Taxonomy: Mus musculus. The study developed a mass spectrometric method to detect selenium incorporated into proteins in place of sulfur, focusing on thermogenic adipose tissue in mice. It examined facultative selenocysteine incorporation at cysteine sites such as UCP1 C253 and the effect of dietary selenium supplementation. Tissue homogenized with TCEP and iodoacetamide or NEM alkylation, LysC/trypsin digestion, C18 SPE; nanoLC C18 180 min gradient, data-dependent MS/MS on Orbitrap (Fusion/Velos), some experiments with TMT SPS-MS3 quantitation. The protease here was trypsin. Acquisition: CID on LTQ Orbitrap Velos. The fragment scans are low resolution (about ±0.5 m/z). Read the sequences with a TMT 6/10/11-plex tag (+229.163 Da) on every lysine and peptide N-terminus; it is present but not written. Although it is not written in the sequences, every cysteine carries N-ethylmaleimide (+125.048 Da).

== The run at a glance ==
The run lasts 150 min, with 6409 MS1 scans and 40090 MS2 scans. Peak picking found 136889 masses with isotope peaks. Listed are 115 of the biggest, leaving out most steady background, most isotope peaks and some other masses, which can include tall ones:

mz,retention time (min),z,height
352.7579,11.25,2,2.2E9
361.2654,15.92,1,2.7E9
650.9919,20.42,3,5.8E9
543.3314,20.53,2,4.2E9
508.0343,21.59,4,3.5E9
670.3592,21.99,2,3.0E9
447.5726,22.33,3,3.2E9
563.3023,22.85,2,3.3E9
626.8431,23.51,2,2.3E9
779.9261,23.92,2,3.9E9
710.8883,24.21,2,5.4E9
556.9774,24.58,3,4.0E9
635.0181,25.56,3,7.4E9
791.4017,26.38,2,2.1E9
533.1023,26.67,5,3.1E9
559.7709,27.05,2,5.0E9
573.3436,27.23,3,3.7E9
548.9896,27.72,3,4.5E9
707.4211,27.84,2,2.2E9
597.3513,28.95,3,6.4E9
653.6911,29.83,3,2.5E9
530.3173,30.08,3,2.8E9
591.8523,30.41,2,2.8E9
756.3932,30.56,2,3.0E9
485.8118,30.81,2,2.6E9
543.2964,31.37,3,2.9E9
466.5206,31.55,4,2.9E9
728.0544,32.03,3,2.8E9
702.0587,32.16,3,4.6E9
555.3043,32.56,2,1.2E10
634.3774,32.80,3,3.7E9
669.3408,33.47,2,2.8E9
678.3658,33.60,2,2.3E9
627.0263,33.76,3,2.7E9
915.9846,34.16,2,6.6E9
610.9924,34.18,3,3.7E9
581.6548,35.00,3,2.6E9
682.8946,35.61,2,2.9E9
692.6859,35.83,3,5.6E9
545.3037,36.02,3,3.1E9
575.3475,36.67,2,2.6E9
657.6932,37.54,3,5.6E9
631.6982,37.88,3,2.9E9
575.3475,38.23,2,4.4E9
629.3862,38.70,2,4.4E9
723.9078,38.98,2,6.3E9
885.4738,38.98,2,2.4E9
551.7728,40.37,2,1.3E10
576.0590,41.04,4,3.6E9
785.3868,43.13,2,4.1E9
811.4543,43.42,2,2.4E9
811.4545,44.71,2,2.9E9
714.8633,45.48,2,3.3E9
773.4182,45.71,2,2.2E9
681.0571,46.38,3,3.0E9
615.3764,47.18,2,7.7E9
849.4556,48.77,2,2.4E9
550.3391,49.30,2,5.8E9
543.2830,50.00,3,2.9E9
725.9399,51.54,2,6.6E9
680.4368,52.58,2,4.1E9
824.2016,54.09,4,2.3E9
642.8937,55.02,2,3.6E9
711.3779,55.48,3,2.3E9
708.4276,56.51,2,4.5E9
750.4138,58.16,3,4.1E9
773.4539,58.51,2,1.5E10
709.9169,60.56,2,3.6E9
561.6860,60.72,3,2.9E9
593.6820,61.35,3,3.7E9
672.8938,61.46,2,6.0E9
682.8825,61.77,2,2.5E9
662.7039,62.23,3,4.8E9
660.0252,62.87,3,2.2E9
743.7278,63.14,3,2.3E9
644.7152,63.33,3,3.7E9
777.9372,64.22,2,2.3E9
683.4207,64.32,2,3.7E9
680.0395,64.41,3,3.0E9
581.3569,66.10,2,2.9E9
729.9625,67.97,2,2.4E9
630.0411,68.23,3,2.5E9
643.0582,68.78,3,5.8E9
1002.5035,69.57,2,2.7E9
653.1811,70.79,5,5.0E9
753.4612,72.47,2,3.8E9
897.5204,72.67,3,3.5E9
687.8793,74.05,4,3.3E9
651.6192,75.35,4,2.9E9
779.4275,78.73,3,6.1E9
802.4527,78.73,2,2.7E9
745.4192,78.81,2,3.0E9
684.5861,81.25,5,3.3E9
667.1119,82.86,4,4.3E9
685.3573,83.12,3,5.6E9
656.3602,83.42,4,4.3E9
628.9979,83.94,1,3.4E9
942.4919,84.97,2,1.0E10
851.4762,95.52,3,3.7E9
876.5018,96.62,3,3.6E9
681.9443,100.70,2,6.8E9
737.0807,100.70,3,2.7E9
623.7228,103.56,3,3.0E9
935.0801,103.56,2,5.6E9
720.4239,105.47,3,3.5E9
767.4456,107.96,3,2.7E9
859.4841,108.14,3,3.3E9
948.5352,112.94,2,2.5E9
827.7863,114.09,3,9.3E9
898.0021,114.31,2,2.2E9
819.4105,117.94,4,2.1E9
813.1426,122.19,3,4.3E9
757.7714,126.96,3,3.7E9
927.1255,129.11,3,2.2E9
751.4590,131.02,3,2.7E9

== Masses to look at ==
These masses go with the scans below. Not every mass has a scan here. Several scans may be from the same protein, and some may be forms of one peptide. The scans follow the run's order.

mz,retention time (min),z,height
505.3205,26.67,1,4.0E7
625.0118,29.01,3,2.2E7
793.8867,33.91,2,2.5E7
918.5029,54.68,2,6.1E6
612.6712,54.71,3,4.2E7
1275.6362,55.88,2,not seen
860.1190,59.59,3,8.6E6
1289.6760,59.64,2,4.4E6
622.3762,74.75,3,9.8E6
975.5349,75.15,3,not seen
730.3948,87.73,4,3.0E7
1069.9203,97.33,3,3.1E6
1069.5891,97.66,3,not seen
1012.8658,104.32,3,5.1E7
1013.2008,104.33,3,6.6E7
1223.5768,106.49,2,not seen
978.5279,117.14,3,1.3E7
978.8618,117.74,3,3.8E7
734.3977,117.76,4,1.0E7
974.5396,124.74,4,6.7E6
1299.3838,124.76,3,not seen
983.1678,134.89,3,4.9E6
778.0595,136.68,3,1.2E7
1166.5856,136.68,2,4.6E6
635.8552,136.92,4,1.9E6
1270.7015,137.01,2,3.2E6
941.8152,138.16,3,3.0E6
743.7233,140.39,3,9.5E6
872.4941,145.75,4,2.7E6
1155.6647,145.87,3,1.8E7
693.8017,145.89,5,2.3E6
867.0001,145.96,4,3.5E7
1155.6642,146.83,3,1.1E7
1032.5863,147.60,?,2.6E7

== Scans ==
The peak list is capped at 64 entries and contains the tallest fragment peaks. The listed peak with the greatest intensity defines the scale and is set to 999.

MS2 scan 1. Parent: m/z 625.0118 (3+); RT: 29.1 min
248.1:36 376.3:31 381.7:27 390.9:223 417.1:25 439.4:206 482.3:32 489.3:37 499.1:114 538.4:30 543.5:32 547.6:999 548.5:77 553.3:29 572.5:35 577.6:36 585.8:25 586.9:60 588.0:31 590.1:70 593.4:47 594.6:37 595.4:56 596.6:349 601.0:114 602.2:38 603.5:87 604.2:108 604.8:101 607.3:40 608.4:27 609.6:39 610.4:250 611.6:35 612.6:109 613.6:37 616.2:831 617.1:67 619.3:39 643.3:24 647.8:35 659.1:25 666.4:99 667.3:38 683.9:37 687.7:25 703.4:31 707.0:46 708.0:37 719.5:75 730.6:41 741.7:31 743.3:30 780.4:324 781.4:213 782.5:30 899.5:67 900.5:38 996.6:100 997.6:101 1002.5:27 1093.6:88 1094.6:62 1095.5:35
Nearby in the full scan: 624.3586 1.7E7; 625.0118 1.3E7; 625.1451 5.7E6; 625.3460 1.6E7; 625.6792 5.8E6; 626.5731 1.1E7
Top candidate: DHALNPPPVLETNAR
Estimated confidence: 0.99
Source protein: N-acetylglucosamine-1-phosphotransferase subunits alpha/beta (Gnptab, Q69ZN6)
Annotated peaks:
703.4 → y6
899.5 → y8
996.6 → y9
499.1 → y9++
1093.6 → y10
547.6 → y10++
604.2 → y11++
482.3 → b2
553.3 → b3
666.4 → b4
780.4 → b5
390.9 → b5++
439.4 → b6++
585.8 → b9++
707.0 → b11++
667.3 → b4 isotope
900.5 → y8 isotope
1094.6 → y10 isotope

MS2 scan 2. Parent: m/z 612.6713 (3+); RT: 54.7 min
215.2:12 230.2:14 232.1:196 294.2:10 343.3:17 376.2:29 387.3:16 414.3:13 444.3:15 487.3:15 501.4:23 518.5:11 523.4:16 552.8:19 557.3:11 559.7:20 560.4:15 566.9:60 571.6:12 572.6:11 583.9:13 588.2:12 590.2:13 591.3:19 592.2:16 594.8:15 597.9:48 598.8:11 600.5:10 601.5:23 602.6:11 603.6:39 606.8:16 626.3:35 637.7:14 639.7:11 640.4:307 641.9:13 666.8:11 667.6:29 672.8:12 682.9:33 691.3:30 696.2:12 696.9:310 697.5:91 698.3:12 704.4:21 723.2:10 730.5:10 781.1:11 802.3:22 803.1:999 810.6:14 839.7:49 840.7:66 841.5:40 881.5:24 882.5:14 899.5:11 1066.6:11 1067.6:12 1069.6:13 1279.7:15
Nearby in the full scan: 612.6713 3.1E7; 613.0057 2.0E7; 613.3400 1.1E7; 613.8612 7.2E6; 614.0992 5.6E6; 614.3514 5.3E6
Top candidate: KVSCMFIPDGR
Estimated confidence: 0.99
Source protein: Thioredoxin-interacting protein (Txnip, Q8BG60)
Annotated peaks:
232.1 → y2
704.4 → y6
501.4 → b4++
640.4 → b6++
696.9 → b7++
803.1 → b9++

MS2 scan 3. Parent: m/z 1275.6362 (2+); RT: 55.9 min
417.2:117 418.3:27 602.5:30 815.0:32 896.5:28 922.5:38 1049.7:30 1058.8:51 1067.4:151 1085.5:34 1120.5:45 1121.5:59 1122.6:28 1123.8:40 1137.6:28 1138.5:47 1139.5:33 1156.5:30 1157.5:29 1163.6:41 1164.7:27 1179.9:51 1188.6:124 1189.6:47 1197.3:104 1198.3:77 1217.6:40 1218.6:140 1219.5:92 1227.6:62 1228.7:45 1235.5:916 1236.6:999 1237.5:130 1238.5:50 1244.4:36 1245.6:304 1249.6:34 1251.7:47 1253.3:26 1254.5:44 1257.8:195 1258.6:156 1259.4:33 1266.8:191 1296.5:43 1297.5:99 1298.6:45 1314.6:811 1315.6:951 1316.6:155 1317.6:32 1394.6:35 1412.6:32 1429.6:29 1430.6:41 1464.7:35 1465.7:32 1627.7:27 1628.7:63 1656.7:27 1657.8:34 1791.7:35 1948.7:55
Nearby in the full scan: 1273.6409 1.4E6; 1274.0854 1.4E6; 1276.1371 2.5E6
Top candidate: SREYQLN(+0.98)DSAAYYLNDLER
Estimated confidence: 0.60
Alternatives: SREYQ(+0.98)LNDSAAYYLNDLER (0.25); anything else (0.15)
Source protein: Guanine nucleotide-binding protein G(i) subunit alpha-2 (Gnai2, P08752)
Annotated peaks, assuming the first:
417.2 → y3
922.5 → y7
1085.5 → y8
1156.5 → y9
1227.6 → y10
1314.6 → y11
1429.6 → y12
1657.8 → y14
1948.7 → y16
1121.5 → b7
1236.6 → b8
1394.6 → b10
1465.7 → b11
1628.7 → b12
1791.7 → b13
1188.6 → b18++
1138.5 → y9-H2O
1296.5 → y11-H2O
1297.5 → y11-NH3
1412.6 → y12-NH3
1218.6 → b8-H2O
1067.4 → y8-H2O or b16++
1266.8 → p-H2O++
418.3 → y3 isotope
1122.6 → b7 isotope
1228.7 → y10 isotope
1237.5 → b8 isotope
1298.6 → y11-NH3 isotope

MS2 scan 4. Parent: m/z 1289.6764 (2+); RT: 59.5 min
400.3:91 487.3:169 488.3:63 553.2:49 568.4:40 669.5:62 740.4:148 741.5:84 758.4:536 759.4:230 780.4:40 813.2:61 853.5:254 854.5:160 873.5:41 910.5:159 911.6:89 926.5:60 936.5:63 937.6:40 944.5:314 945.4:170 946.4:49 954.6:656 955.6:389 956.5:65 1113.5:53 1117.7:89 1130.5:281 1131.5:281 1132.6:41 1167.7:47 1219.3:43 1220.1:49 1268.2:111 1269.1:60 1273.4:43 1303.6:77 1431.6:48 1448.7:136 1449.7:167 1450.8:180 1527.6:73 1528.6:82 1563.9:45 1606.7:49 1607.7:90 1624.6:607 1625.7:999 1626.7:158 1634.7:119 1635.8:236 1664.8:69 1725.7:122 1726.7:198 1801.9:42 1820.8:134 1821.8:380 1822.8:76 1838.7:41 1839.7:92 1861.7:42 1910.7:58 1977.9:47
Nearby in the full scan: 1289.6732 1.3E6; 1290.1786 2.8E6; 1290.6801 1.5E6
Top candidate: VAPATALTPPQGDADADGVDVNVR
Estimated confidence: 0.99
Source protein: Neurogenic locus notch homolog protein 3 (Notch3, Q61982)
Annotated peaks:
487.3 → y4
758.4 → y7
873.5 → y8
944.5 → y9
1130.5 → y11
1527.6 → y15
1624.6 → y16
813.2 → y16++
1725.7 → y17
1838.7 → y18
400.3 → b2
568.4 → b4
669.5 → b5
740.4 → b6
853.5 → b7
954.6 → b8
1448.7 → b13
1634.7 → b15
1113.5 → y11-NH3
1606.7 → y16-H2O
1607.7 → y16-NH3
1821.8 → y18-NH3
936.5 → b8-H2O
1431.6 → b13-NH3
1820.8 → b17 or y18-H2O
488.3 → y4 isotope
741.5 → b6 isotope
759.4 → y7 isotope
854.5 → b7 isotope
937.6 → b8-H2O isotope
945.4 → y9 isotope
955.6 → b8 isotope
1528.6 → y15 isotope
1822.8 → y18-NH3 isotope

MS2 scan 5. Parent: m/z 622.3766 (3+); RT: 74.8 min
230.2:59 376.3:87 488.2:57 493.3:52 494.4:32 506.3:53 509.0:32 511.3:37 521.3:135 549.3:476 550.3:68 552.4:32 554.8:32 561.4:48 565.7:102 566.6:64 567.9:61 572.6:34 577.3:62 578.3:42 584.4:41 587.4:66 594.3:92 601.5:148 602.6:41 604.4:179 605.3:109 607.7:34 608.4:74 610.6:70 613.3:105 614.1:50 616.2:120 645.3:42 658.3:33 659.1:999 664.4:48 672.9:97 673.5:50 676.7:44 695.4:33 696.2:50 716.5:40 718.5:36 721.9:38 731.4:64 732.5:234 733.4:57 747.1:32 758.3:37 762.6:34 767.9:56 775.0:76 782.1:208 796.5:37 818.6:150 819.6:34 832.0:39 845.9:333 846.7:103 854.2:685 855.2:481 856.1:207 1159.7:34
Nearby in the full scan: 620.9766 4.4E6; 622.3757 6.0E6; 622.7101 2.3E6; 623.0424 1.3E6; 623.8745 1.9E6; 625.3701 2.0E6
Top candidate: SGFPLLKDFVQR
Estimated confidence: 0.99
Source protein: Collagen alpha-3(VI) chain (Col6a3, E9PWQ3)
Annotated peaks:
549.3 → y4
664.4 → y5
567.9 → y7++
672.9 → y9++
775.0 → y11++
521.3 → b3
731.4 → b5
601.5 → b7++
659.1 → b8++
732.5 → b9++
782.1 → b10++
845.9 → b11++
493.3 → a3
550.3 → y4 isotope

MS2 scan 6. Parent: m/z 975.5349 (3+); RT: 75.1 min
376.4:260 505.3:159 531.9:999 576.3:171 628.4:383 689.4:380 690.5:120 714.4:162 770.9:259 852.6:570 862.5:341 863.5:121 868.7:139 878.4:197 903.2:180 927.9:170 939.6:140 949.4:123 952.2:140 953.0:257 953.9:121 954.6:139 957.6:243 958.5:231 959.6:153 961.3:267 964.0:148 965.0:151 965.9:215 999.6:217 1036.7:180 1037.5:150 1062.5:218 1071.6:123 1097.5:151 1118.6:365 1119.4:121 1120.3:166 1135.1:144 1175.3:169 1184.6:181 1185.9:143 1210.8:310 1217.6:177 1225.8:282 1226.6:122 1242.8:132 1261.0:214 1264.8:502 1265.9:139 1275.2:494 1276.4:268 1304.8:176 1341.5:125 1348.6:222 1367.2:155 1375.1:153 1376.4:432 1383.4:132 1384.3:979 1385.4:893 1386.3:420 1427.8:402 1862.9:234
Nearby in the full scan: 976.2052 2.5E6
Top candidate: SSATLYFANAELYSDSLKEK
Estimated confidence: 0.99
Source protein: Solute carrier family 26 member 6 (Slc26a6, Q8CIW6)
Annotated peaks:
376.4 → y1
505.3 → y2
862.5 → y3
531.9 → y5++
1264.8 → y7
1427.8 → y8
714.4 → y8++
770.9 → y9++
927.9 → y12++
1118.6 → y15++
1175.3 → y16++
1225.8 → y17++
1261.0 → y18++
1304.8 → y19++
576.3 → b4
689.4 → b5
852.6 → b6
999.6 → b7
1184.6 → b9
628.4 → b10++
1862.9 → b15
1210.8 → b18++
1275.2 → b19++
957.6 → y4-H2O
954.6 → y13-H2O++
690.5 → b5 isotope
863.5 → y3 isotope
1265.9 → y7 isotope

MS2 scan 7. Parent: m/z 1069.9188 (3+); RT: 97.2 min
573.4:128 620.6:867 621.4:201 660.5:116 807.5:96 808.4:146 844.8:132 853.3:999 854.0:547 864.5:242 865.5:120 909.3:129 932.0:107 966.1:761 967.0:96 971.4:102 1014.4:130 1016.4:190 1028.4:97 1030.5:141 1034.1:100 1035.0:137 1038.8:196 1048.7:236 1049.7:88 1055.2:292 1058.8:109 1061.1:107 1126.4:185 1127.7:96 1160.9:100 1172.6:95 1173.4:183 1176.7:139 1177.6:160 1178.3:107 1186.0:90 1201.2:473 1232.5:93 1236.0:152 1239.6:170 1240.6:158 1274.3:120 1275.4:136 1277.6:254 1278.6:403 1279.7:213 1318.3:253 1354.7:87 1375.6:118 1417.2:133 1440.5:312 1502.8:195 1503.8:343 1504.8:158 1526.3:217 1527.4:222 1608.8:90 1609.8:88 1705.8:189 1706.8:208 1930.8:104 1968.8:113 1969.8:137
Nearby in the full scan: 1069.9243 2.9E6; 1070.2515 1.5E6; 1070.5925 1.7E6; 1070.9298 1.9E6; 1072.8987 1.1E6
Top candidate: VMLSFGPSGATPQ(+0.98)PPGVDLPSPSRPEK
Estimated confidence: 0.70
Alternatives: anything else (0.30)
Source protein: Collagen alpha-3(VI) chain (Col6a3, E9PWQ3), if the peptide is right
Annotated peaks:
1239.6 → y9
620.6 → y9++
1354.7 → y10
853.3 → y14++
966.1 → y16++
1172.6 → y21++
1201.2 → y22++
1318.3 → y24++
1440.5 → y26++
573.4 → b3
660.5 → b4
807.5 → b5
864.5 → b6
1048.7 → b8
1176.7 → b10
1277.6 → b11
1503.8 → b13
1417.2 → b26++
1030.5 → b8-H2O
865.5 → b6 isotope
1049.7 → b8 isotope
1240.6 → y9 isotope
1504.8 → b13 isotope

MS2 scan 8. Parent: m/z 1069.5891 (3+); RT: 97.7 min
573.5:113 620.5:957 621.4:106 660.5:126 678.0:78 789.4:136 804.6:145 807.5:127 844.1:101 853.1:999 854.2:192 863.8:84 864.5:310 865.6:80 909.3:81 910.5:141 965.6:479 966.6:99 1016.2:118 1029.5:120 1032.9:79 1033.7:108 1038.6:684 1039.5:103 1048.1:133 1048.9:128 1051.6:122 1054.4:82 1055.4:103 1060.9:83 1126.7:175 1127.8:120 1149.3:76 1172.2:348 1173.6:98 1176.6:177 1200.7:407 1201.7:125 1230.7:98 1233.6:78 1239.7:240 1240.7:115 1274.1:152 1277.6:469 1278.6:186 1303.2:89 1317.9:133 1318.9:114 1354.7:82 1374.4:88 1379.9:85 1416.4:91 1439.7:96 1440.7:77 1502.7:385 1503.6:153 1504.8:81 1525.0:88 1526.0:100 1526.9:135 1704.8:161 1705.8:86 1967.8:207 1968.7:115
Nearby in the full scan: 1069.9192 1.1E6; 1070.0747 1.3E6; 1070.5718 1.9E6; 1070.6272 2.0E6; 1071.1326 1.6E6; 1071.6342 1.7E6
Top candidate: VMLSFGPSGATPQPPGVDLPSPSRPEK
Estimated confidence: 0.99
Source protein: Collagen alpha-3(VI) chain (Col6a3, E9PWQ3)
Annotated peaks:
1029.5 → y7
1126.7 → y8
1239.7 → y9
620.5 → y9++
1354.7 → y10
804.6 → y13++
1704.8 → y14
853.1 → y14++
965.6 → y16++
1016.2 → y17++
1051.6 → y18++
1172.2 → y21++
1200.7 → y22++
1274.1 → y23++
1317.9 → y24++
1374.4 → y25++
1439.7 → y26++
573.5 → b3
660.5 → b4
807.5 → b5
864.5 → b6
1176.6 → b10
1277.6 → b11
1502.7 → b13
1303.2 → b24++
1416.4 → b26++
789.4 → b5-H2O
865.6 → b6 isotope
1127.8 → y8 isotope
1240.7 → y9 isotope
1278.6 → b11 isotope
1503.6 → b13 isotope
1705.8 → y14 isotope

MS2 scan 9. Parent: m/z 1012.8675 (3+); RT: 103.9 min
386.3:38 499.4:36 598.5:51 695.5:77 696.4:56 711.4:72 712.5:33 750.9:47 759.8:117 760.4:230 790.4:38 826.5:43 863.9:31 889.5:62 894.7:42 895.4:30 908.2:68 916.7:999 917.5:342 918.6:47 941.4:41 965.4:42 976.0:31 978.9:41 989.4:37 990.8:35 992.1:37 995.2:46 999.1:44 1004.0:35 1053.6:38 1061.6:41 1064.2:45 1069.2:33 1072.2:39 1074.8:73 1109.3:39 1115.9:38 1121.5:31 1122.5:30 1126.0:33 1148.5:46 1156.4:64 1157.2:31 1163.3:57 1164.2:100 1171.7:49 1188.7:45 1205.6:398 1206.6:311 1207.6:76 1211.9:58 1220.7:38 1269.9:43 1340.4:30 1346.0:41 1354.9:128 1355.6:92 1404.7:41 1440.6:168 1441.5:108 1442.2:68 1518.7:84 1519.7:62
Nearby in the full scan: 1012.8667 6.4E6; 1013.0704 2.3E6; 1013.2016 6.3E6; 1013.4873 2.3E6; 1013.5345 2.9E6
Top candidate: VGLVQYNSDPTDEFFLRDFSTK
Estimated confidence: 0.99
Source protein: Collagen alpha-3(VI) chain (Col6a3, E9PWQ3)
Annotated peaks:
711.4 → y4
826.5 → y5
916.7 → y13++
1354.9 → y21++
386.3 → b2
499.4 → b3
598.5 → b4
889.5 → b6
1205.6 → b9
759.8 → b12++
1518.7 → b12 or y10
712.5 → y4 isotope
1206.6 → b9 isotope

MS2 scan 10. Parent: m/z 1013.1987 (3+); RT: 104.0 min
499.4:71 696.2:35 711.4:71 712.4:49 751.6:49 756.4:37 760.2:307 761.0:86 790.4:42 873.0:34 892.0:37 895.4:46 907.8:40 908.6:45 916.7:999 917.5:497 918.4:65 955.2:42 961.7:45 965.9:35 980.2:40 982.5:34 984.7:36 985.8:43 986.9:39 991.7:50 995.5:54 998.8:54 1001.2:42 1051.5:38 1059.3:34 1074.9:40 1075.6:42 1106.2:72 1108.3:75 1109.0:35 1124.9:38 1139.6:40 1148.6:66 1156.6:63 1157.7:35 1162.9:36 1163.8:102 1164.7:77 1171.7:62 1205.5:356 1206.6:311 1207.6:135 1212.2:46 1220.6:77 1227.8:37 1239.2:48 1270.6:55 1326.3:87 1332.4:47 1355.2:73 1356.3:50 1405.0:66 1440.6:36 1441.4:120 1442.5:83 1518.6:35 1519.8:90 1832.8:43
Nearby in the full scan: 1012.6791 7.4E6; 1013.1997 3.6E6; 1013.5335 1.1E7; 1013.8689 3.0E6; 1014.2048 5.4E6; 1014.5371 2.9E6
Top candidate: VGLVQYN(+0.98)SDPTDEFFLRDFSTK
Estimated confidence: 0.45
Alternatives: anything else (0.55)
Source protein: Collagen alpha-3(VI) chain (Col6a3, E9PWQ3), if the peptide is right
Annotated peaks:
711.4 → y4
982.5 → y6
916.7 → y13++
1074.9 → y16++
1156.6 → y17++
1220.6 → y18++
1326.3 → y20++
1355.2 → y21++
499.4 → b3
1519.8 → b12
1163.8 → b18++
760.2 → b12++ or y10++

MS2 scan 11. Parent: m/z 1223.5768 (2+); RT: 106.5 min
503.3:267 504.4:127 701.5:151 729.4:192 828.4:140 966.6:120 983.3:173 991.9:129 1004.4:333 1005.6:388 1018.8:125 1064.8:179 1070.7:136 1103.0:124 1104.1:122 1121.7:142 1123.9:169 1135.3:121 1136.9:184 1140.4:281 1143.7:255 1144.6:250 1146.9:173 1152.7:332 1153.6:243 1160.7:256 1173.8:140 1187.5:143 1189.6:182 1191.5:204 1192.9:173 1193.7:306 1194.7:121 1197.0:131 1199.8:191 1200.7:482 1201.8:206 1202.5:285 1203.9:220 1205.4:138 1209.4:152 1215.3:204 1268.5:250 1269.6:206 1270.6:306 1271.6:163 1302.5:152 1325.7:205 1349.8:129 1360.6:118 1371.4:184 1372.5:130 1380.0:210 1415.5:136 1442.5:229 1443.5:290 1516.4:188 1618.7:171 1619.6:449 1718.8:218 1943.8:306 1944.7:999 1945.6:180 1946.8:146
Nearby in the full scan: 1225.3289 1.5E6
Top candidate: GSEPEVSCCAPWFQSALR
Estimated confidence: 0.90
Source protein: Spatacsin (Spg11, Q3UHA3)
Annotated peaks:
1004.4 → y8
1618.7 → y12
1943.8 → y15
503.3 → b3
729.4 → b5
828.4 → b6
1371.4 → b9
1442.5 → b10
701.5 → a5
1372.5 → b9 isotope

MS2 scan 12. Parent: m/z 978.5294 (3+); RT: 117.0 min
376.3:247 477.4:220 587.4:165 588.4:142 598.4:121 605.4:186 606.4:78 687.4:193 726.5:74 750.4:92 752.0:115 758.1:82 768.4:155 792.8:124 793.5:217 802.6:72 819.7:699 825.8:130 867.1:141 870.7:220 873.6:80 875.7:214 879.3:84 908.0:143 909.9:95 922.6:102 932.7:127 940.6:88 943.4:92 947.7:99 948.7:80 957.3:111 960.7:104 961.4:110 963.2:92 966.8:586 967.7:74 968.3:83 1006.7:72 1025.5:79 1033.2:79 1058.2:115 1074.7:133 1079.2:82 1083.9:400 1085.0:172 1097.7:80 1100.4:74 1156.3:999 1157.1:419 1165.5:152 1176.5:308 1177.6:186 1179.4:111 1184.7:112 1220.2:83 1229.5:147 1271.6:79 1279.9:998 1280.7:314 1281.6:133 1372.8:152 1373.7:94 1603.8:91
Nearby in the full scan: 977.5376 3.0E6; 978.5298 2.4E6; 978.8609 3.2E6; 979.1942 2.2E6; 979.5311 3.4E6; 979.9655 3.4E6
Top candidate: VGLVQFSDTPVTEFSLDTYQTK
Estimated confidence: 0.99
Source protein: Collagen alpha-3(VI) chain (Col6a3, E9PWQ3)
Annotated peaks:
376.3 → y1
477.4 → y2
605.4 → y3
768.4 → y4
1097.7 → y7
1184.7 → y8
879.3 → y13++
598.4 → b4
726.5 → b5
873.6 → b6
960.7 → b7
1176.5 → b9
1372.8 → b11
687.4 → b11++
875.7 → b14++
1033.2 → b17++
1083.9 → b18++
1165.5 → b19++
1229.5 → b20++
1279.9 → b21++
587.4 → y3-H2O
750.4 → y4-H2O
870.7 → y13-H2O++
909.9 → b15-H2O++
966.8 → b16-H2O++
1074.7 → b18-H2O++
1156.3 → b19-H2O++
1220.2 → b20-H2O++
606.4 → y3 isotope
1177.6 → b9 isotope
1373.7 → b11 isotope

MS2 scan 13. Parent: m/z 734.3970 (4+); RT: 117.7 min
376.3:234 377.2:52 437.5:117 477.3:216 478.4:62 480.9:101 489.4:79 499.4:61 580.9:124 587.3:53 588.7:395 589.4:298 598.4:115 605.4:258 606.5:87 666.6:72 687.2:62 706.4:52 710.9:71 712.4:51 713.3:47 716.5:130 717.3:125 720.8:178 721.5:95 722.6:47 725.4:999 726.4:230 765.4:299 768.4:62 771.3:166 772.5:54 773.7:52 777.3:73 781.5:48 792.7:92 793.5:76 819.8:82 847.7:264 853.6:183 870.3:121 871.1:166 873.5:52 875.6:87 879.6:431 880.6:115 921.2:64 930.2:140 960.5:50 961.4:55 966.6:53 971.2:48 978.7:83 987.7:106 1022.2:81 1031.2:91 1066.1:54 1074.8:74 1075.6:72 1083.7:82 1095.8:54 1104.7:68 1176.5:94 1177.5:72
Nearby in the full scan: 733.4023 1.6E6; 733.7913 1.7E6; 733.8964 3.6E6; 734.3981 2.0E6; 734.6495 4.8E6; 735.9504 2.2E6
Top candidate: VGLVQFSDTPVTEFSLDTYQTK as its M+1 isotope
Estimated confidence: 0.99
Source protein: Collagen alpha-3(VI) chain (Col6a3, E9PWQ3)
Annotated peaks:
376.3 → y1
477.3 → y2
605.4 → y3
768.4 → y4
781.5 → y11++
879.6 → y13++
930.2 → y14++
987.7 → y15++
1031.2 → y16++
1104.7 → y17++
499.4 → b3
598.4 → b4
873.5 → b6
437.5 → b6++
960.5 → b7
480.9 → b7++
1176.5 → b9
588.7 → b9++
875.6 → b14++
1083.7 → b18++
587.3 → y3-H2O
377.2 → y1 isotope
478.4 → y2 isotope
606.5 → y3 isotope
1177.5 → b9 isotope

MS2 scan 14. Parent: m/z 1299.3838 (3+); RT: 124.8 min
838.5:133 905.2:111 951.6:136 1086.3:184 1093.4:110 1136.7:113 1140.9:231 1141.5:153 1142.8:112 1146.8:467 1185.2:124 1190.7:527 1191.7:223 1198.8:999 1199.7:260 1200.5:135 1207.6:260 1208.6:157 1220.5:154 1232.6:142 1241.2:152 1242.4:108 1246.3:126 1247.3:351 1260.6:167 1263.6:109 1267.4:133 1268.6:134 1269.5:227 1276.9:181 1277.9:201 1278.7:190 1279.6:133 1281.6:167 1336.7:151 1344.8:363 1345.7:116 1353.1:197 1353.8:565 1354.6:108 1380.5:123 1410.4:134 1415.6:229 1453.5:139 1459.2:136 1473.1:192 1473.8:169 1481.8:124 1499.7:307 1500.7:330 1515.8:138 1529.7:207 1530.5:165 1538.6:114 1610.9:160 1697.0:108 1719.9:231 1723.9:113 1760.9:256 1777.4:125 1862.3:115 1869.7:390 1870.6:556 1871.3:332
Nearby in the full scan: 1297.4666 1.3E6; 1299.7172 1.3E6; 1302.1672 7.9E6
Top candidate: LDIFKDFQEETVKDYEAGQLYGLEK as its M+1 isotope
Estimated confidence: 0.98
Source protein: La-related protein 1 (Larp1, Q6ZQ58)
Annotated peaks:
838.5 → y5
951.6 → y6
1136.7 → y8
1207.6 → y9
1336.7 → y10
1499.7 → y11
1353.1 → y19++
1719.9 → y23++
1146.8 → y23+++
1777.4 → y24++
1185.2 → y24+++
1190.7 → b6
1723.9 → b10
1141.5 → b13++
1198.8 → b14++
1344.8 → b16++
1380.5 → b17++
1473.1 → b19++
1529.7 → b20++
1610.9 → b21++
1093.4 → b22+++
1760.9 → b24++
1481.8 → y11-H2O
1191.7 → b6 isotope
1208.6 → y9 isotope
1500.7 → y11 isotope

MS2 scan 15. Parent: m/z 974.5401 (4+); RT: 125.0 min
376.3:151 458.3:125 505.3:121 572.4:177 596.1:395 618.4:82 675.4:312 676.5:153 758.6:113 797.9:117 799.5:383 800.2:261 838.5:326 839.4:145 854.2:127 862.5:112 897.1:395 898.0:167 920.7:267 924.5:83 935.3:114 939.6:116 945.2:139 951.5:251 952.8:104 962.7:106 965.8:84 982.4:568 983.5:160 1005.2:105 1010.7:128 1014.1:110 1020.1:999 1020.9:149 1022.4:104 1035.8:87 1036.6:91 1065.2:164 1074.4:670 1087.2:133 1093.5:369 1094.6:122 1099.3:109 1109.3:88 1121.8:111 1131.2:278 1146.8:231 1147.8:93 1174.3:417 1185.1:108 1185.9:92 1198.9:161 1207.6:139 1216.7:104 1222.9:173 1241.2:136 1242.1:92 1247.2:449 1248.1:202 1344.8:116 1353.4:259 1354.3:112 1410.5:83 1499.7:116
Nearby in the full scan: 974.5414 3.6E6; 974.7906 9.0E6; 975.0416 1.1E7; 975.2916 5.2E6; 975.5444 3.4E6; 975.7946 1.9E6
Top candidate: LDIFKDFQEETVKDYEAGQLYGLEK
Estimated confidence: 0.99
Source protein: La-related protein 1 (Larp1, Q6ZQ58)
Annotated peaks:
376.3 → y1
505.3 → y2
618.4 → y3
675.4 → y4
838.5 → y5
951.5 → y6
1207.6 → y9
1499.7 → y11
1036.6 → y14++
1353.4 → y19++
1146.8 → y23+++
1185.1 → y24+++
458.3 → b2
596.1 → b6++
797.9 → b9++
862.5 → b10++
962.7 → b12++
1198.9 → b14++
897.1 → b16+++
920.7 → b17+++
982.4 → b19+++
1020.1 → b20+++
1074.4 → b21+++
1093.5 → b22+++
1131.2 → b23+++
1174.3 → b24+++
676.5 → y4 isotope
839.4 → y5 isotope

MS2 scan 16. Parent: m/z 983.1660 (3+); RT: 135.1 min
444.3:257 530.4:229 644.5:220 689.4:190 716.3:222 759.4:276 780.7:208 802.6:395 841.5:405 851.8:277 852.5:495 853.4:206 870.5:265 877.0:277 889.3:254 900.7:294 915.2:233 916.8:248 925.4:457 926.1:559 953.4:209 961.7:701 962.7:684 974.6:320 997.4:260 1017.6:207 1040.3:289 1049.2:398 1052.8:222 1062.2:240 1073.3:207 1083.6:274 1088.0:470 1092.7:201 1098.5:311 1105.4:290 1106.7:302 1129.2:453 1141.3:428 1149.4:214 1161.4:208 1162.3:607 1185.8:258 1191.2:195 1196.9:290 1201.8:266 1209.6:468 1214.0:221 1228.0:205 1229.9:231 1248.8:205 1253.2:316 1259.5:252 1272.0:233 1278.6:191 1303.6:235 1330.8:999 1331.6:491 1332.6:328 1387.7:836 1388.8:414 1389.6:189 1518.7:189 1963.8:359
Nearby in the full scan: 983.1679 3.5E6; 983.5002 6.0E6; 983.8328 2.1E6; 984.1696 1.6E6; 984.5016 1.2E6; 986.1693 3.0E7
Top candidate: QLFALSCAAEEQGM(+15.99)LPEDLSGVIR
Estimated confidence: 0.90
Source protein: Guanine nucleotide-binding protein G(i) subunit alpha-2 (Gnai2, P08752)
Annotated peaks:
444.3 → y4
644.5 → y6
759.4 → y7
1098.5 → y10
716.3 → y13++
780.7 → y14++
689.4 → b4
802.6 → b5
1259.5 → b9
851.8 → b13++
925.4 → b14++
1330.8 → b22++
1387.7 → b23++
870.5 → y8-H2O

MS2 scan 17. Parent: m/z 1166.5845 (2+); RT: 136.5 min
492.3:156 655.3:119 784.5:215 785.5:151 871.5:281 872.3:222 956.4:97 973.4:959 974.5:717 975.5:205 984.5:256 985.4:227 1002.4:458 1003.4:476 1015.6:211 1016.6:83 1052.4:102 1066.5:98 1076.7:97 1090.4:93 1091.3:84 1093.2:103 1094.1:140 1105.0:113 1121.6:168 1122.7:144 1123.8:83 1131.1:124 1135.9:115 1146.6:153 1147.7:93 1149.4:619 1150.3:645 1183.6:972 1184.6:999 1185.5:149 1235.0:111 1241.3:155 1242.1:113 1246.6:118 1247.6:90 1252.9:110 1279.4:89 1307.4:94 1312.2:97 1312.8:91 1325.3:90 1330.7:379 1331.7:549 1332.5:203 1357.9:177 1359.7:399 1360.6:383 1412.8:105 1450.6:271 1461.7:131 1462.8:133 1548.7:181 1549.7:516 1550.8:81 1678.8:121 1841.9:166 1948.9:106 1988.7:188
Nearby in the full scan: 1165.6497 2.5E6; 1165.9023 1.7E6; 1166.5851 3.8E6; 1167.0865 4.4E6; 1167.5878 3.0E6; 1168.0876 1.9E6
Top candidate: DFYESMFPIPSQFELPR
Estimated confidence: 0.99
Source protein: N-acetylglucosamine-1-phosphotransferase subunits alpha/beta (Gnptab, Q69ZN6)
Annotated peaks:
973.4 → y8
1183.6 → y10
1330.7 → y11
1461.7 → y12
1548.7 → y13
492.3 → b2
655.3 → b3
871.5 → b5
1002.4 → b6
1149.4 → b7
1246.6 → b8
1359.7 → b9
956.4 → y8-NH3
984.5 → b6-H2O
974.5 → y8 isotope
1247.6 → b8 isotope
1360.6 → b9 isotope
1462.8 → y12 isotope

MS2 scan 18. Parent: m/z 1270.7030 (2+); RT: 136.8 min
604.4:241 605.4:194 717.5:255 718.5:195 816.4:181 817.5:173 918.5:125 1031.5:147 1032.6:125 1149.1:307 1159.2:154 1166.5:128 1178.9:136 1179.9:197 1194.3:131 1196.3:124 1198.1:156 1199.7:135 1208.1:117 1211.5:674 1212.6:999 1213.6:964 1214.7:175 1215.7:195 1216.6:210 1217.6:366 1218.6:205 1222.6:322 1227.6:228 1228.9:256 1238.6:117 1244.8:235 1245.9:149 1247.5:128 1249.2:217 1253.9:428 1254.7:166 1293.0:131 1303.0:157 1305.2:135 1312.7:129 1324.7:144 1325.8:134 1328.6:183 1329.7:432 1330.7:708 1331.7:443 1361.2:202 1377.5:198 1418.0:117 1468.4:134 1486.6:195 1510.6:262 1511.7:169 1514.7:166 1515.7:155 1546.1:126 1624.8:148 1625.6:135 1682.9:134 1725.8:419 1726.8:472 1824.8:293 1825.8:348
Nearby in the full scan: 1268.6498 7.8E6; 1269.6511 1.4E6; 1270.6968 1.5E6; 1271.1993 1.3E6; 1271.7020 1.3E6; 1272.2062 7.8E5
Top candidate: NIFIVTNGQIPSWLNLDNPR
Estimated confidence: 0.90
Source protein: N-acetylglucosamine-1-phosphotransferase subunits alpha/beta (Gnptab, Q69ZN6)
Annotated peaks:
1211.5 → y10
1324.7 → y11
604.4 → b3
717.5 → b4
816.4 → b5
1031.5 → b7
1216.6 → b9
1329.7 → b10
1199.7 → b9-NH3
1312.7 → b10-NH3
1682.9 → b13-NH3
1325.8 → y11 isotope

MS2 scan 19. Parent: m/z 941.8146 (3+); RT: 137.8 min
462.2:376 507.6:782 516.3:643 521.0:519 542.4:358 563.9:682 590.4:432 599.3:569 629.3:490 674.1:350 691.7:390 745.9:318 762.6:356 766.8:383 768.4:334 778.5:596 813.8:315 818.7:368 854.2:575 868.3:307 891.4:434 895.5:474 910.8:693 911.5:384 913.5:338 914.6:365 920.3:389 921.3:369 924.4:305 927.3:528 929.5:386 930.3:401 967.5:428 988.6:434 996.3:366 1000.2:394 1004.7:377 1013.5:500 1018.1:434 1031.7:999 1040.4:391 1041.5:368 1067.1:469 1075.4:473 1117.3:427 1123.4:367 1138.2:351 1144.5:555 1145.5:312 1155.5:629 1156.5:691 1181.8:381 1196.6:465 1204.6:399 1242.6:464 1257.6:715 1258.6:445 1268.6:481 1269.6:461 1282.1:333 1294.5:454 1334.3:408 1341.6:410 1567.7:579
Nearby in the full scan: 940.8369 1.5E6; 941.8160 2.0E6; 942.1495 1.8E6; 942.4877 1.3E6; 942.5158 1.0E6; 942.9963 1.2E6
Top candidate: EQESLNTLIGQLLDGGCVHEASR
Estimated confidence: 0.99
Source protein: Spatacsin (Spg11, Q3UHA3)
Annotated peaks:
462.2 → y4
599.3 → y5
1040.4 → y9
1155.5 → y10
1268.6 → y11
691.7 → y12++
1004.7 → y18++
1144.5 → b8
1257.6 → b9
778.5 → b12++
1181.8 → b19++
1013.5 → b7-H2O
1145.5 → b8 isotope
1258.6 → b9 isotope
1269.6 → y11 isotope

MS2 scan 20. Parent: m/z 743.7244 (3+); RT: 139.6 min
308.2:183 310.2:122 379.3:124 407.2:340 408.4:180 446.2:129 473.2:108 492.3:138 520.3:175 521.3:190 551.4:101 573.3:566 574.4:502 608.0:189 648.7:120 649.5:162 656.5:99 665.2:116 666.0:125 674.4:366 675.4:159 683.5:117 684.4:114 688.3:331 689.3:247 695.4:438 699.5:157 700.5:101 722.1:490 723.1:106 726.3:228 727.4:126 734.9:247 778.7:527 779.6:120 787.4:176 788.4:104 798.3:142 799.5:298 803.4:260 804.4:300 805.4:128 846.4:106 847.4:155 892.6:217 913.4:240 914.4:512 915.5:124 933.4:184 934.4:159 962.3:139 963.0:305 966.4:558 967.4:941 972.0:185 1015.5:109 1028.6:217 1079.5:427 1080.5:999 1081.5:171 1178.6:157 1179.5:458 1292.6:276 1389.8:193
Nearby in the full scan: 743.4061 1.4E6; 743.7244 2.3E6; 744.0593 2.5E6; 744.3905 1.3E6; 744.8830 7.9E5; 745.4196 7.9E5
Top candidate: QVEEMSPALDLLCSAIR
Estimated confidence: 0.90
Source protein: Spatacsin (Spg11, Q3UHA3)
Annotated peaks:
446.2 → y4
674.4 → y5
787.4 → y6
1015.5 → y8
648.7 → y11++
846.4 → b5
933.4 → b6
551.4 → b8++
608.0 → b9++
722.1 → b11++
778.7 → b12++
892.6 → b13++
675.4 → y5 isotope
788.4 → y6 isotope

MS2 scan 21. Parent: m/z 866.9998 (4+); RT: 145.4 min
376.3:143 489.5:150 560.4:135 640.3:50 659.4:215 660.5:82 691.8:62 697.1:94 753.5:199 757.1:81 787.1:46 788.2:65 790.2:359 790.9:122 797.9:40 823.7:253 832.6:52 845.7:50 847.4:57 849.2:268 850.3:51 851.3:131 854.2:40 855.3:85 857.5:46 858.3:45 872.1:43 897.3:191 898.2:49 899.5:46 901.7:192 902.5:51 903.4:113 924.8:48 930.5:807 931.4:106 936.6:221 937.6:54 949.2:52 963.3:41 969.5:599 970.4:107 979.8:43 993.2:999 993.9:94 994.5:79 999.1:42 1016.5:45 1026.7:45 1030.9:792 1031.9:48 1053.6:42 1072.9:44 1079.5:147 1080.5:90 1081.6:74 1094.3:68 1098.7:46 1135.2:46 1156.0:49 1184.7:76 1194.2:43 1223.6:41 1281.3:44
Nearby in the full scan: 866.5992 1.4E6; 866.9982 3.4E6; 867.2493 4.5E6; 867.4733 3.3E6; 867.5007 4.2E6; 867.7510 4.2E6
Top candidate: VEEGVPQVLVLISAGPSSDEIRDSVVALK
Estimated confidence: 0.90
Source protein: Collagen alpha-3(VI) chain (Col6a3, E9PWQ3)
Annotated peaks:
376.3 → y1
489.5 → y2
560.4 → y3
659.4 → y4
845.7 → y6
901.7 → y15++
697.1 → b11++
753.5 → b12++
832.6 → b14++
1098.7 → y8-H2O
823.7 → b14-H2O++
660.5 → y4 isotope

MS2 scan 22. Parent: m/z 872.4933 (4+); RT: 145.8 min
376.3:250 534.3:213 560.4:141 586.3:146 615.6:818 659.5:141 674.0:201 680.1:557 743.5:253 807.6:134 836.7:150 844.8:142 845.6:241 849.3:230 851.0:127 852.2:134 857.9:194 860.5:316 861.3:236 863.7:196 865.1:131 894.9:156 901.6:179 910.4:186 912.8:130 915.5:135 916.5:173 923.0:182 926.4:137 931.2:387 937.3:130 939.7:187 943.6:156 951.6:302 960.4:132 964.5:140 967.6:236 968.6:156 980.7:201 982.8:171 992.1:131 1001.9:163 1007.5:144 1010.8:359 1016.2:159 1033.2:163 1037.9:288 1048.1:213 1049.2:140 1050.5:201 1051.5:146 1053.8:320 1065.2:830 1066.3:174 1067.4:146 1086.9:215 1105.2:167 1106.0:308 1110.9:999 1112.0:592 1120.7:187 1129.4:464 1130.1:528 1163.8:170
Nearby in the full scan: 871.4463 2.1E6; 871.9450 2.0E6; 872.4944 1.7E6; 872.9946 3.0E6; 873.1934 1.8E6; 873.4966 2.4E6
Top candidate: none found

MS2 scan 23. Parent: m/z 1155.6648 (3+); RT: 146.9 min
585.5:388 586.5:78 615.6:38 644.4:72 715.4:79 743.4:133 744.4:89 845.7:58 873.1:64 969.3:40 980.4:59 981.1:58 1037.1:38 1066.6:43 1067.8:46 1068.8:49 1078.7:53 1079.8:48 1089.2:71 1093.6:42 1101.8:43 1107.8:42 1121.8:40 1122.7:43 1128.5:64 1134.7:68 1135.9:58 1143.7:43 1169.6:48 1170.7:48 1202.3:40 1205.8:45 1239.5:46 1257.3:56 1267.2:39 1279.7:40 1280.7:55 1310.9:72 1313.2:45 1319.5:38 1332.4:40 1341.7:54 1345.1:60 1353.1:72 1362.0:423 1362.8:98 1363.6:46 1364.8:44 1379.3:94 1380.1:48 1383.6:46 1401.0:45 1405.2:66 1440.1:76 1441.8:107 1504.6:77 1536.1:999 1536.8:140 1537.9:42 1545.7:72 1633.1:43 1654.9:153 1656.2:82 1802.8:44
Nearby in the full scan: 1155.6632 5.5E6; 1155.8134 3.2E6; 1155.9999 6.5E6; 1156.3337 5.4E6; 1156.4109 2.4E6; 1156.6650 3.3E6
Top candidate: VEEGVPQVLVLISAGPSSDEIRDSVVALK
Estimated confidence: 0.90
Source protein: Collagen alpha-3(VI) chain (Col6a3, E9PWQ3)
Annotated peaks:
845.7 → y6
873.1 → y14++
980.4 → y17++
1037.1 → y18++
1093.6 → y19++
1313.2 → y23++
1362.0 → y24++
1440.1 → y26++
1504.6 → y27++
644.4 → b4
743.4 → b5
1067.8 → b8
1279.7 → b10
1310.9 → b23++
1536.8 → b28-H2O++ or b28-NH3++

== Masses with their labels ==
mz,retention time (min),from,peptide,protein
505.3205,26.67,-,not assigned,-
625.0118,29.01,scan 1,DHALNPPPVLETNAR,Gnptab
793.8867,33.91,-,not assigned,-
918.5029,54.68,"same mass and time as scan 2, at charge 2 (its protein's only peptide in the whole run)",KVSCMFIPDGR,Txnip (rests on one peptide)
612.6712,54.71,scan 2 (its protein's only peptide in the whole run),KVSCMFIPDGR,Txnip (rests on one peptide)
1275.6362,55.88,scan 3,SREYQLN(+0.98)DSAAYYLNDLER (uncertain),Gnai2
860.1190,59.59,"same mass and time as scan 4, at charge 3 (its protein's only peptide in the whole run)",VAPATALTPPQGDADADGVDVNVR,Notch3 (rests on one peptide)
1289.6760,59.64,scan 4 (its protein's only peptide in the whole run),VAPATALTPPQGDADADGVDVNVR,Notch3 (rests on one peptide)
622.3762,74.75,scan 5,SGFPLLKDFVQR,Col6a3
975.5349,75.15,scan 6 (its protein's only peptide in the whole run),SSATLYFANAELYSDSLKEK,Slc26a6 (rests on one peptide)
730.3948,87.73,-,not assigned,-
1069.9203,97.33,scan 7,VMLSFGPSGATPQ(+0.98)PPGVDLPSPSRPEK (uncertain),"Col6a3, if the peptide is right"
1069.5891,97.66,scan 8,VMLSFGPSGATPQPPGVDLPSPSRPEK,Col6a3
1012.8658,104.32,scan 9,VGLVQYNSDPTDEFFLRDFSTK,Col6a3
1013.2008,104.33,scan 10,VGLVQYN(+0.98)SDPTDEFFLRDFSTK (only a guess),"Col6a3, if the peptide is right"
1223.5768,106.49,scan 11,GSEPEVSCCAPWFQSALR,Spg11
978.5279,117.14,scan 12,VGLVQFSDTPVTEFSLDTYQTK,Col6a3
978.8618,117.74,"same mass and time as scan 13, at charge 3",VGLVQFSDTPVTEFSLDTYQTK as its M+1 isotope,Col6a3
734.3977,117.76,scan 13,VGLVQFSDTPVTEFSLDTYQTK as its M+1 isotope,Col6a3
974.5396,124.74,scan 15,LDIFKDFQEETVKDYEAGQLYGLEK,Larp1
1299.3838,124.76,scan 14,LDIFKDFQEETVKDYEAGQLYGLEK as its M+1 isotope,Larp1
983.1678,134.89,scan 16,QLFALSCAAEEQGM(+15.99)LPEDLSGVIR,Gnai2
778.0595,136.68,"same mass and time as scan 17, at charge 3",DFYESMFPIPSQFELPR,Gnptab
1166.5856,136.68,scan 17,DFYESMFPIPSQFELPR,Gnptab
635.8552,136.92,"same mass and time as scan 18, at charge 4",NIFIVTNGQIPSWLNLDNPR,Gnptab
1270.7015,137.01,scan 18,NIFIVTNGQIPSWLNLDNPR,Gnptab
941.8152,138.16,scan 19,EQESLNTLIGQLLDGGCVHEASR,Spg11
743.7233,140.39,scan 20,QVEEMSPALDLLCSAIR,Spg11
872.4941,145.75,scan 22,not assigned,-
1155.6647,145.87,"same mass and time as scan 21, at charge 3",VEEGVPQVLVLISAGPSSDEIRDSVVALK,Col6a3
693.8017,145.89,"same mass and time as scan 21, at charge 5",VEEGVPQVLVLISAGPSSDEIRDSVVALK,Col6a3
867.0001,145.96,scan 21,VEEGVPQVLVLISAGPSSDEIRDSVVALK,Col6a3
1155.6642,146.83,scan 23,VEEGVPQVLVLISAGPSSDEIRDSVVALK,Col6a3
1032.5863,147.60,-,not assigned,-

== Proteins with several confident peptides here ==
- Scans 1, 17 and 18: 3 peptides of N-acetylglucosamine-1-phosphotransferase subunits alpha/beta (Gnptab, Q69ZN6). These scans cover residues 345-364, 798-812 and 1149-1165 of its 1235 residues.
- Scans 3 and 16: 2 peptides of Guanine nucleotide-binding protein G(i) subunit alpha-2 (Gnai2, P08752). These scans cover residues 106-129 and 144-162 of its 355 residues.
- Scans 5, 8, 9, 12, 13, 21 and 23: 5 peptides of Collagen alpha-3(VI) chain (Col6a3, E9PWQ3). These scans cover residues 341-369, 677-698, 1039-1050, 1606-1632 and 1675-1696 of its 3284 residues. Scans 7 and 10 may belong here too.
- Scans 11, 19 and 20: 3 peptides of Spatacsin (Spg11, Q3UHA3). These scans cover residues 344-361, 572-588 and 1860-1882 of its 2430 residues.